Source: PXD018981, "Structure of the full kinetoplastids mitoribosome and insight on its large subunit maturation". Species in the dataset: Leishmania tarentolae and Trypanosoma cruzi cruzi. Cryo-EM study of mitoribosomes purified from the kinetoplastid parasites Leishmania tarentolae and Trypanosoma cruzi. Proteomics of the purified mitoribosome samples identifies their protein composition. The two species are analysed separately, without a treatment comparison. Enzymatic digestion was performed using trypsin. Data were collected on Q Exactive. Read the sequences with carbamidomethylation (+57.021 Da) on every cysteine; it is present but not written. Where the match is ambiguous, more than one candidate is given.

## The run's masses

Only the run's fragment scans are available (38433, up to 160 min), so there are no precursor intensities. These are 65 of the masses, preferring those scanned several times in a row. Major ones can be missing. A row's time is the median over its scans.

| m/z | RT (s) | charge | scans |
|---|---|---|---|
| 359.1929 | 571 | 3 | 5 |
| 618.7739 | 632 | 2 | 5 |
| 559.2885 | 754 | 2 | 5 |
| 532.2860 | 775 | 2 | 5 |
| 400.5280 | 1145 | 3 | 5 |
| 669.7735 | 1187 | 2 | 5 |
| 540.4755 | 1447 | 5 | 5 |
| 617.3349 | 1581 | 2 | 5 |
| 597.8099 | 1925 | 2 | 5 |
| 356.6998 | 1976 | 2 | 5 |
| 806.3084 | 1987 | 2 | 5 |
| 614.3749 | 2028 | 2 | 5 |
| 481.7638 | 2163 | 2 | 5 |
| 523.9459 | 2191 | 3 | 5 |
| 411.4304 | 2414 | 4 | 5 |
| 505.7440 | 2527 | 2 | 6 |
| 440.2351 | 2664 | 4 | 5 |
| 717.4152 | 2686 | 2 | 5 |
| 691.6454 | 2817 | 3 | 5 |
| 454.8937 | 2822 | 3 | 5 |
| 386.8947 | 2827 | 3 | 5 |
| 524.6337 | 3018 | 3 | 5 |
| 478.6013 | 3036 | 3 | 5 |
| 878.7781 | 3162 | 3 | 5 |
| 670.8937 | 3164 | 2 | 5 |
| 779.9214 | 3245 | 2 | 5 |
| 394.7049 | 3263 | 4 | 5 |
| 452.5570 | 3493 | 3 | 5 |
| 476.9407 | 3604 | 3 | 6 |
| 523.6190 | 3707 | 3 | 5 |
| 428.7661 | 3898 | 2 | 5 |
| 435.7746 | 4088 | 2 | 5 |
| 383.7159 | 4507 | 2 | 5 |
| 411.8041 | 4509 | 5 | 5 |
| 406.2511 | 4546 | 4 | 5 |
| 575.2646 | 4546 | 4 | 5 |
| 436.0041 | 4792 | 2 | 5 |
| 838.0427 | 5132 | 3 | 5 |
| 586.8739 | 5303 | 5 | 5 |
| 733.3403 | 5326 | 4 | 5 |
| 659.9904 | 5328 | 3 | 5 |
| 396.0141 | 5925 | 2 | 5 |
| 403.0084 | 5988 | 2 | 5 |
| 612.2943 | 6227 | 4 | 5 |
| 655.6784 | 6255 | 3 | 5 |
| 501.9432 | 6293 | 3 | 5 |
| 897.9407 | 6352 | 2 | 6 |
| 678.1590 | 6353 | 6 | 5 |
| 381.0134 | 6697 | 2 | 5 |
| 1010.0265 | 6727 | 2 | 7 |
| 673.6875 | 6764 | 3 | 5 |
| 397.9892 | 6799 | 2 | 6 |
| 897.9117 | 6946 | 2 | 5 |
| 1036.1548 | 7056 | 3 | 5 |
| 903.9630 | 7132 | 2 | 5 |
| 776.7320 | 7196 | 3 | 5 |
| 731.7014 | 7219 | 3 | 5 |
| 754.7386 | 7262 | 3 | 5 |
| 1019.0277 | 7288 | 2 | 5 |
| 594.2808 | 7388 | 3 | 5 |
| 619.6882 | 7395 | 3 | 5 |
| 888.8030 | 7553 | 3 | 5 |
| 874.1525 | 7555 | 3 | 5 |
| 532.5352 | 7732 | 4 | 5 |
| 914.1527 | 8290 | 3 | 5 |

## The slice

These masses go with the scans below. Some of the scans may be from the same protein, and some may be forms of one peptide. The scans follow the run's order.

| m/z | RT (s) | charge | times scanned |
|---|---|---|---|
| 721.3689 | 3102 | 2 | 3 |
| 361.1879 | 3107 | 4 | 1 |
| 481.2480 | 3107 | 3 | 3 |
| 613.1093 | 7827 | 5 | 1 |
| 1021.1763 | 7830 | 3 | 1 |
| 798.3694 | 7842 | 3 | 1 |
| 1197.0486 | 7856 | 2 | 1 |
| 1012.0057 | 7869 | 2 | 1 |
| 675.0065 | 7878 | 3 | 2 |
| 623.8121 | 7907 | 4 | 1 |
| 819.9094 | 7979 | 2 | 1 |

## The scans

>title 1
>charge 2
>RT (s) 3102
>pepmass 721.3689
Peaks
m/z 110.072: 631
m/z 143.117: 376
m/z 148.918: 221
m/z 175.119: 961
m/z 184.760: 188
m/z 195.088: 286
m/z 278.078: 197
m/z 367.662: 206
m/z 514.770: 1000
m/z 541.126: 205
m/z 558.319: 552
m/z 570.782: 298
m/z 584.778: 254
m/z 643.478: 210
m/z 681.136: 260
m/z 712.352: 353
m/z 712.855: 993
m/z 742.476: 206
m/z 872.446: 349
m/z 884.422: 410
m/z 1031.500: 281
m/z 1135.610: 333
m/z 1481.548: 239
Match: AVQDRANEFHVR
Confidence: 0.99
Protein: Uncharacterized protein (C3747_19g297, A0A2V2XA37, Trypanosoma cruzi)
Peaks accounted for: {"imm(H)": 110.07, "a2": 143.12, "y1": 175.12, "y8^2+": 514.77, "y4": 558.32, "b10^2+": 584.78, "parent-H2O^2+": 712.35, "parent-NH3^2+": 712.86, "y7": 872.45, "b8": 884.42, "b9": 1031.50}

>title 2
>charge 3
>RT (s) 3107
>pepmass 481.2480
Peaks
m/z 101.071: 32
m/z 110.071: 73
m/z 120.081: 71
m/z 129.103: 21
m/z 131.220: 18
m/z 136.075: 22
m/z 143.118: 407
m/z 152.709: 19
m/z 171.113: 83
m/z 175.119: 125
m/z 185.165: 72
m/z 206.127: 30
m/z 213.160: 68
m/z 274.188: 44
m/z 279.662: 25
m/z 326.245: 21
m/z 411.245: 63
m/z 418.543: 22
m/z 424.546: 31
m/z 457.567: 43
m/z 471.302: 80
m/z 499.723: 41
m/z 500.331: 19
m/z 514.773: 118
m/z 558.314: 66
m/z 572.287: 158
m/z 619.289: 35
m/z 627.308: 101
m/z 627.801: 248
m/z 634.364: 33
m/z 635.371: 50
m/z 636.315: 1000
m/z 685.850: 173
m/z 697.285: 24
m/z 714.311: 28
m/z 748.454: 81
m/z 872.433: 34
Same neutral mass as scan 1, in a different charge state and at about the same time. The peaks in common include scan 1's y1, y4, y7 and y8^2+.
Match: AVQDRANEFHVR
Confidence: 0.99
Protein: Uncharacterized protein (C3747_19g297, A0A2V2XA37, Trypanosoma cruzi)
Peaks accounted for: {"imm(Q)": 101.07, "imm(H)": 110.07, "imm(F)": 120.08, "a2": 143.12, "b2": 171.11, "y1": 175.12, "y3^2+": 206.13, "y2": 274.19, "y4^2+": 279.66, "y3": 411.25, "y10^3+": 424.55, "y11^3+": 457.57, "y8^2+": 514.77, "y4": 558.31, "y9^2+": 572.29, "y10-H2O^2+": 627.31, "y10-NH3^2+": 627.80, "y10^2+": 636.32, "y11^2+": 685.85, "y7": 872.43}

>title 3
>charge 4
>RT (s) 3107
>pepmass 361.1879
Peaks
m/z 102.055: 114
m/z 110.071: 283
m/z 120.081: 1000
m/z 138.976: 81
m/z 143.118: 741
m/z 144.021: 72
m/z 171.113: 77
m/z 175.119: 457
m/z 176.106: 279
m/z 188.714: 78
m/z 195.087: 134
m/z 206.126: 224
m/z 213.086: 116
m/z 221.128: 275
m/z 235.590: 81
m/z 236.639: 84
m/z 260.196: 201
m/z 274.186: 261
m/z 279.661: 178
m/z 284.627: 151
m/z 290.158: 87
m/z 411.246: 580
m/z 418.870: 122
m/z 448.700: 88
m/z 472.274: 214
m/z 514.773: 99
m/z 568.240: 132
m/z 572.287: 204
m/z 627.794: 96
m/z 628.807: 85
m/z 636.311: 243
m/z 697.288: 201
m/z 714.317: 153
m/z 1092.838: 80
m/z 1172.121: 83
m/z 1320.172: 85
Same neutral mass as scan 2, in a different charge state and at about the same time. The peaks in common include scan 2's y1, y2, y3, y3^2+, y4^2+, y8^2+, y9^2+ and y10^2+.
Match: AVQDRANEFHVR
Confidence: 0.99
Protein: Uncharacterized protein (C3747_19g297, A0A2V2XA37, Trypanosoma cruzi)
Peaks accounted for: {"imm(E)": 102.06, "imm(H)": 110.07, "imm(F)": 120.08, "a2": 143.12, "b2": 171.11, "y1": 175.12, "y3^2+": 206.13, "y2": 274.19, "y4^2+": 279.66, "y3": 411.25, "y8^2+": 514.77, "y9^2+": 572.29, "y10-NH3^2+": 627.79, "y10^2+": 636.31}

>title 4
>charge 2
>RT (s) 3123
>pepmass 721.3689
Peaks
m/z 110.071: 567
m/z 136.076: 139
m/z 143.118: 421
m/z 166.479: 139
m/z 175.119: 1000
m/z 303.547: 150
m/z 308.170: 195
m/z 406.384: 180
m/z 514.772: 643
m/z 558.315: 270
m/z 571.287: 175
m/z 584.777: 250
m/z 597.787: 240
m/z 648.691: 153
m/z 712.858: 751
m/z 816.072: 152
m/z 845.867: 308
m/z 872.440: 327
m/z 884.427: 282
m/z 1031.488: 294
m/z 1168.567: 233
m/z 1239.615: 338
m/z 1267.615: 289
The same precursor as scan 1 and at about the same time. The peaks in common include that scan's b8, b9, b10^2+, y1, y4, y7 and y8^2+.
Match: AVQDRANEFHVR
Confidence: 0.99
Protein: Uncharacterized protein (C3747_19g297, A0A2V2XA37, Trypanosoma cruzi)
Peaks accounted for: {"imm(H)": 110.07, "a2": 143.12, "y1": 175.12, "y8^2+": 514.77, "y4": 558.32, "b10^2+": 584.78, "parent-NH3^2+": 712.86, "y7": 872.44, "b8": 884.43, "b9": 1031.49, "a11": 1239.62, "b11": 1267.62}

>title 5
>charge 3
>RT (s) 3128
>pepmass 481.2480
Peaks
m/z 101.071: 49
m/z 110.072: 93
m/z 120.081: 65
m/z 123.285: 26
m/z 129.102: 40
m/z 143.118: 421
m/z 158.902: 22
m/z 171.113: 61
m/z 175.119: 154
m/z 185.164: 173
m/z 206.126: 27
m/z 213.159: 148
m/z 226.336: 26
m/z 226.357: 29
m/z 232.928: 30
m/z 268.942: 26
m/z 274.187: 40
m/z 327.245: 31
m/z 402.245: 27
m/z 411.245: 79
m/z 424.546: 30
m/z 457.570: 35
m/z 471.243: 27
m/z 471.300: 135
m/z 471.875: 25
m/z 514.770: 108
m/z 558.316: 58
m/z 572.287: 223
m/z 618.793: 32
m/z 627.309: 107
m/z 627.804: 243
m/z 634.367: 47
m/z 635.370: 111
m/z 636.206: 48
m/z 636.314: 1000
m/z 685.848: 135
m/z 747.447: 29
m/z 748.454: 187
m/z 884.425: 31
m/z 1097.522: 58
The same precursor as scan 2 and at about the same time. The peaks in common include that scan's y3^2+, y4, y8^2+, y9^2+, y10^2+, y10^3+, y11^2+ and y11^3+.
Match: AVQDRANEFHVR
Confidence: 0.99
Protein: Uncharacterized protein (C3747_19g297, A0A2V2XA37, Trypanosoma cruzi)
Peaks accounted for: {"imm(Q)": 101.07, "imm(H)": 110.07, "imm(F)": 120.08, "a2": 143.12, "b2": 171.11, "y1": 175.12, "y3^2+": 206.13, "y2": 274.19, "y3": 411.25, "y10^3+": 424.55, "y11^3+": 457.57, "y8^2+": 514.77, "y4": 558.32, "y9^2+": 572.29, "y10-H2O^2+": 627.31, "y10-NH3^2+": 627.80, "y10^2+": 636.31, "y11^2+": 685.85, "b8": 884.43}

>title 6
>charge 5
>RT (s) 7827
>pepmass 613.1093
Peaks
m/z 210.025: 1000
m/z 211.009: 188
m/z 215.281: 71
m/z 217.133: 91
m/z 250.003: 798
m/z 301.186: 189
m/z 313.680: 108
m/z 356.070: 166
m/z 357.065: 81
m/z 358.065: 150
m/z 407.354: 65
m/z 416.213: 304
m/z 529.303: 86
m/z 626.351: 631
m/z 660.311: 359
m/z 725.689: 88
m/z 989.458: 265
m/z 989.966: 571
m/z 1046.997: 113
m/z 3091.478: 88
Match: AVQDRANEFHVRYFEDITPFPLN(+0.98)GPK
Confidence: 0.60
Protein: Uncharacterized protein (C3747_19g297, A0A2V2XA37, Trypanosoma cruzi), if the peptide is right
Peaks accounted for: {"y3": 301.19, "y6^2+": 313.68, "y4": 416.21, "y5": 529.30, "y6": 626.35, "b16^2+": 989.46, "b16^2+ isotope": 989.97}

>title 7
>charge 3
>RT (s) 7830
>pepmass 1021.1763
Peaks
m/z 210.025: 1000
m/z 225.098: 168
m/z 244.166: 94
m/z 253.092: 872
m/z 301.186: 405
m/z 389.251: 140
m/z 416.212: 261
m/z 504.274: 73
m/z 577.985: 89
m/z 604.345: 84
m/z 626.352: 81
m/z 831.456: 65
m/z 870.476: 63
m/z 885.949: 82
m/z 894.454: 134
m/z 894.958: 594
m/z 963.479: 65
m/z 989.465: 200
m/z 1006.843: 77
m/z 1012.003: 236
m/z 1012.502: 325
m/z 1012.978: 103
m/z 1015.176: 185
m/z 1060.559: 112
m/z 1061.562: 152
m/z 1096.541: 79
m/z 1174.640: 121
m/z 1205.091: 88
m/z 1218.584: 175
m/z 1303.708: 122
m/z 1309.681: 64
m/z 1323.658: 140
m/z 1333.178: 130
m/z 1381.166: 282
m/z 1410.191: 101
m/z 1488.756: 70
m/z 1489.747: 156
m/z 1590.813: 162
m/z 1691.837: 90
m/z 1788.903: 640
Match: AVQDRANEFHVRYFEDITPFPLN(+0.98)GPK
Confidence: 0.60
Protein: Uncharacterized protein (C3747_19g297, A0A2V2XA37, Trypanosoma cruzi), if the peptide is right
Peaks accounted for: {"y2": 244.17, "y3": 301.19, "y4": 416.21, "y6": 626.35, "y8": 870.48, "b16^2+": 989.47, "parent-H2O^3+": 1015.18, "b18^2+": 1096.54, "b20^2+": 1218.58, "b22^2+": 1323.66, "b23^2+": 1381.17}

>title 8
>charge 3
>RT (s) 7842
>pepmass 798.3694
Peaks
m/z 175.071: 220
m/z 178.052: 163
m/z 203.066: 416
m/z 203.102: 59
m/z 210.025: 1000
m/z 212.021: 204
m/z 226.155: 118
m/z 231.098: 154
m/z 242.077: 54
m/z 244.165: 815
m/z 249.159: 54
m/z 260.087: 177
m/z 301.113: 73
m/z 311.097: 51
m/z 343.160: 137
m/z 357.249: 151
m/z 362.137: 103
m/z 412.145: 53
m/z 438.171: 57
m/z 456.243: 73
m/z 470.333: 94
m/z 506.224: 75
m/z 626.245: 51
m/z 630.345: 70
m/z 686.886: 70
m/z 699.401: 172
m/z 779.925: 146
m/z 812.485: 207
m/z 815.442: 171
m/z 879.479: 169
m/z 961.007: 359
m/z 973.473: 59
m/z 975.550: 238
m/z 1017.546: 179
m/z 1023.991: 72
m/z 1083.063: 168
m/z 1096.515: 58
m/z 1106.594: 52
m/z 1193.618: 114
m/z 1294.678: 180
Match: SDGSTDN(+0.98)GHQVTSMYLNDLLPK
Confidence: 0.90
Protein: Uncharacterized protein (C3747_19g297, A0A2V2XA37, Trypanosoma cruzi)
Peaks accounted for: {"a2": 175.07, "b2": 203.07, "y2-H2O": 226.16, "b3-H2O": 242.08, "y2": 244.17, "b3": 260.09, "int LND": 343.16, "y3": 357.25, "int N(+0.98)GHQ": 438.17, "int LNDL": 456.24, "y4": 470.33, "int YLND": 506.22, "y6": 699.40, "y7": 812.49, "y17^2+": 973.47, "y8": 975.55, "y18^2+": 1023.99, "y9": 1106.59, "y10": 1193.62, "y11": 1294.68}

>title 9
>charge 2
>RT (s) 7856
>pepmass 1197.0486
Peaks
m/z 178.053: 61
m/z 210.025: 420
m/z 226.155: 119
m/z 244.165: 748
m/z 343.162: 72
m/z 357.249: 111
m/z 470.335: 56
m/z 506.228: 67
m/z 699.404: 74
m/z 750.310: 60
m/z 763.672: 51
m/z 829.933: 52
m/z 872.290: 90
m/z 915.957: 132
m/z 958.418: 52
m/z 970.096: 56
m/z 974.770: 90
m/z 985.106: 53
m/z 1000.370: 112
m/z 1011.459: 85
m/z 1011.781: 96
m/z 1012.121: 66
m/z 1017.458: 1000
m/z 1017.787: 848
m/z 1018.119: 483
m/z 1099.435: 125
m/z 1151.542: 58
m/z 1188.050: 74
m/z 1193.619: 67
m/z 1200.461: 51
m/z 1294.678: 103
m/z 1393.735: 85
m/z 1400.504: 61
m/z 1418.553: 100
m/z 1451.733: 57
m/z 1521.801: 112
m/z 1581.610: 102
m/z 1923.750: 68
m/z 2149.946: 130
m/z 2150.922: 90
The same neutral mass as scan 8, in a different charge state and at about the same time. Shared peaks include scan 8's y2, y3, y4, y6, y10 and y11.
Match: SDGSTDN(+0.98)GHQVTSMYLNDLLPK
Confidence: 0.95
Protein: Uncharacterized protein (C3747_19g297, A0A2V2XA37, Trypanosoma cruzi)
Peaks accounted for: {"y2-H2O": 226.16, "y2": 244.17, "int LND": 343.16, "y3": 357.25, "y4": 470.34, "int YLND": 506.23, "y6": 699.40, "y14^2+": 829.93, "b9": 872.29, "y16^2+": 915.96, "b10": 1000.37, "b11": 1099.44, "parent-H2O^2+": 1188.05, "y10": 1193.62, "b12": 1200.46, "y11": 1294.68, "y12": 1393.74, "b14": 1418.55, "y13": 1521.80, "b15": 1581.61, "b18": 1923.75, "b20": 2149.95}

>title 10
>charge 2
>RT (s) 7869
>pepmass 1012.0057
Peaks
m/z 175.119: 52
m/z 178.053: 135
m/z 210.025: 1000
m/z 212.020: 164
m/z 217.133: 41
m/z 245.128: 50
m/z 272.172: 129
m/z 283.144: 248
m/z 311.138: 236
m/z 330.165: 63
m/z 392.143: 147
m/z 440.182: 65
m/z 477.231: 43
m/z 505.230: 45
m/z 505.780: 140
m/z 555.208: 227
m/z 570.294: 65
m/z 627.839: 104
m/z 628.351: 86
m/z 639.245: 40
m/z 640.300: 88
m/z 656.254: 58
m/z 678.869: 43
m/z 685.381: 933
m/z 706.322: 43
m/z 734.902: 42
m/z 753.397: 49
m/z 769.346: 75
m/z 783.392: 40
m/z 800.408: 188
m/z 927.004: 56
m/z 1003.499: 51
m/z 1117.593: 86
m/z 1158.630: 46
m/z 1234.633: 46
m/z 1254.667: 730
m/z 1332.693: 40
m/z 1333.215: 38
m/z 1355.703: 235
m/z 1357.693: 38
Match: YFEDITPFPLN(+0.98)GPKMPR
Confidence: 0.99
Protein: Uncharacterized protein (C3747_19g297, A0A2V2XA37, Trypanosoma cruzi)
Peaks accounted for: {"y1": 175.12, "int PF-CO": 217.13, "int PF": 245.13, "y2": 272.17, "a2": 283.14, "b2": 311.14, "int DIT": 330.17, "int FED": 392.14, "b3": 440.18, "int FEDI": 505.23, "y9^2+": 505.78, "b4": 555.21, "int PFPLN(+0.98)": 570.29, "y11^2+": 627.84, "y6": 685.38, "y13^2+": 734.90, "b6": 769.35, "y7": 800.41, "parent-NH3^2+": 1003.50, "y11": 1254.67, "y12": 1355.70}

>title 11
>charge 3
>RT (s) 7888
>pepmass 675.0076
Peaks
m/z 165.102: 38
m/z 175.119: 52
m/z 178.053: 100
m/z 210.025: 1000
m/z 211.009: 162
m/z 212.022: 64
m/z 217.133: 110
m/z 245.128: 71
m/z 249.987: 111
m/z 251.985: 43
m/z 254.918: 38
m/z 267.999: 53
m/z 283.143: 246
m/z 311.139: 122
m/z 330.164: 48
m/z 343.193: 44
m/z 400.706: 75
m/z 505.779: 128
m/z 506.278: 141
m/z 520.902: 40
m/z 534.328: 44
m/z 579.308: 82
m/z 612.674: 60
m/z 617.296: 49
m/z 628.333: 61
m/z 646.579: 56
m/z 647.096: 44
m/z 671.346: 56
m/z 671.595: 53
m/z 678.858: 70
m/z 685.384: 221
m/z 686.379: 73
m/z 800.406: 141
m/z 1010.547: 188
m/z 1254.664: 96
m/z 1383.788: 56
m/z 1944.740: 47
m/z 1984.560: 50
Same neutral mass as scan 10, in a different charge state and at about the same time. The peaks in common include scan 10's b2, y1, y6, y7, y9^2+ and y11.
Match: YFEDITPFPLN(+0.98)GPKMPR
Confidence: 0.90
Protein: Uncharacterized protein (C3747_19g297, A0A2V2XA37, Trypanosoma cruzi)
Peaks accounted for: {"y1": 175.12, "a2": 283.14, "b2": 311.14, "int DIT": 330.16, "y6^2+": 343.19, "y7^2+": 400.71, "y9^2+": 505.78, "y9^2+ isotope": 506.28, "y10^2+": 579.31, "y6": 685.38, "y7": 800.41, "y9": 1010.55, "y11": 1254.66}

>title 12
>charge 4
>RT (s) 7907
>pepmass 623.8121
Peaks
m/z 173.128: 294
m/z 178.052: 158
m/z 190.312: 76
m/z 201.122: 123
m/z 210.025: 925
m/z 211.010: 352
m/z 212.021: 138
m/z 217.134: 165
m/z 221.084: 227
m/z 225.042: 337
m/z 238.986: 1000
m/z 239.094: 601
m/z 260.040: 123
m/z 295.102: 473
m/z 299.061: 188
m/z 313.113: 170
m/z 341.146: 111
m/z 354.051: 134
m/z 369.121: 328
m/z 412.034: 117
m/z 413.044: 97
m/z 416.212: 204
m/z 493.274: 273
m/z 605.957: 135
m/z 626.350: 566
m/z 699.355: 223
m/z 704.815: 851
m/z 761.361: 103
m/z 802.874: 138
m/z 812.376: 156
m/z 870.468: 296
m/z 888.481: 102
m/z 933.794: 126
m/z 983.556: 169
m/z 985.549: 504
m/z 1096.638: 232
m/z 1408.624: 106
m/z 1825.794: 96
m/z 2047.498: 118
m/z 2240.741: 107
Match: ANEFHVRYFEDITPFPLN(+0.98)GPK
Confidence: 0.80
Protein: Uncharacterized protein (C3747_19g297, A0A2V2XA37, Trypanosoma cruzi), if the peptide is right
Peaks accounted for: {"y4": 416.21, "y6": 626.35, "b11^2+": 704.82, "b12^2+": 761.36, "b13-H2O^2+": 802.87, "y8": 870.47, "b11": 1408.62}

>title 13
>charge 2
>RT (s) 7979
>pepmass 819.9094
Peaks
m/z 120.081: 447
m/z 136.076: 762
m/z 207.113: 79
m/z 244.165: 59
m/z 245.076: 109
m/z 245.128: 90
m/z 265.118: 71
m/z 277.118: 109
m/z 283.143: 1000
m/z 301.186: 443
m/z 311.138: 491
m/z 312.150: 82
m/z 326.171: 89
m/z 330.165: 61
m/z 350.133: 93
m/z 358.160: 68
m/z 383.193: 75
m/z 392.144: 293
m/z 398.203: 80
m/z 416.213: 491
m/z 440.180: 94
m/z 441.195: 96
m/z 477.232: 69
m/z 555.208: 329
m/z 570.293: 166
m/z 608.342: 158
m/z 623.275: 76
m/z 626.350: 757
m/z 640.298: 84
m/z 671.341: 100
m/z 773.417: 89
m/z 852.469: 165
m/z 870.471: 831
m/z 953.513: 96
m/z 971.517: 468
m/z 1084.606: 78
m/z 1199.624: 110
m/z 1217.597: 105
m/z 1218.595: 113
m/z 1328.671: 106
Compared with scan 10, this peptide measures about 384.19 Da lighter. The peaks in common include scan 10's b2, b3 and b4. Shifted by that mass: scan 10's y6 to 301.19 (y3 here), y7 to 416.21 (y4 here), y11 to 870.47 (y8 here), y12 to 971.52 (y9 here).
Match: YFEDITPFPLN(+0.98)GPK
Confidence: 0.99
Protein: Uncharacterized protein (C3747_19g297, A0A2V2XA37, Trypanosoma cruzi)
Peaks accounted for: {"imm(F)": 120.08, "imm(Y)": 136.08, "y2": 244.17, "int ED": 245.08, "int PF": 245.13, "int FE": 277.12, "a2": 283.14, "y3": 301.19, "b2": 311.14, "int PLN(+0.98)": 326.17, "int DIT": 330.17, "int EDI": 358.16, "int PLN(+0.98)G": 383.19, "int FED": 392.14, "y4-H2O": 398.20, "y4": 416.21, "b3": 440.18, "b4": 555.21, "int PFPLN(+0.98)": 570.29, "y6": 626.35, "y7": 773.42, "y8": 870.47, "y9-H2O": 953.51, "y9": 971.52, "y10": 1084.61, "y11": 1199.62, "y12": 1328.67}

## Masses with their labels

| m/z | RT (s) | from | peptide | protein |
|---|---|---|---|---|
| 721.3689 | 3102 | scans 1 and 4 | AVQDRANEFHVR | Uncharacterized protein (A0A2V2XA37) |
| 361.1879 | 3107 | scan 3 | AVQDRANEFHVR | Uncharacterized protein (A0A2V2XA37) |
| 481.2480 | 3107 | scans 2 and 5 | AVQDRANEFHVR | Uncharacterized protein (A0A2V2XA37) |
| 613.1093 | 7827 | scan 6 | AVQDRANEFHVRYFEDITPFPLN(+0.98)GPK (uncertain) | Uncharacterized protein (A0A2V2XA37), if the peptide is right |
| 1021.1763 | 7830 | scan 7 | AVQDRANEFHVRYFEDITPFPLN(+0.98)GPK (uncertain) | Uncharacterized protein (A0A2V2XA37), if the peptide is right |
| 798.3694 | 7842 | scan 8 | SDGSTDN(+0.98)GHQVTSMYLNDLLPK | Uncharacterized protein (A0A2V2XA37) |
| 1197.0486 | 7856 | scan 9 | SDGSTDN(+0.98)GHQVTSMYLNDLLPK | Uncharacterized protein (A0A2V2XA37) |
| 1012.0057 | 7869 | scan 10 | YFEDITPFPLN(+0.98)GPKMPR | Uncharacterized protein (A0A2V2XA37) |
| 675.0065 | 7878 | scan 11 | YFEDITPFPLN(+0.98)GPKMPR | Uncharacterized protein (A0A2V2XA37) |
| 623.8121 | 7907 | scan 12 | ANEFHVRYFEDITPFPLN(+0.98)GPK (uncertain) | Uncharacterized protein (A0A2V2XA37), if the peptide is right |
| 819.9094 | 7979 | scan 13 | YFEDITPFPLN(+0.98)GPK | Uncharacterized protein (A0A2V2XA37) |

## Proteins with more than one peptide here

- Scans 1, 2, 3, 4, 5, 8, 9, 10, 11 and 13: 4 peptides of Uncharacterized protein (C3747_19g297, A0A2V2XA37, Trypanosoma cruzi). These scans cover residues 235-256 and 293-321 of its 325 residues. Scans 6, 7 and 12 may belong here too.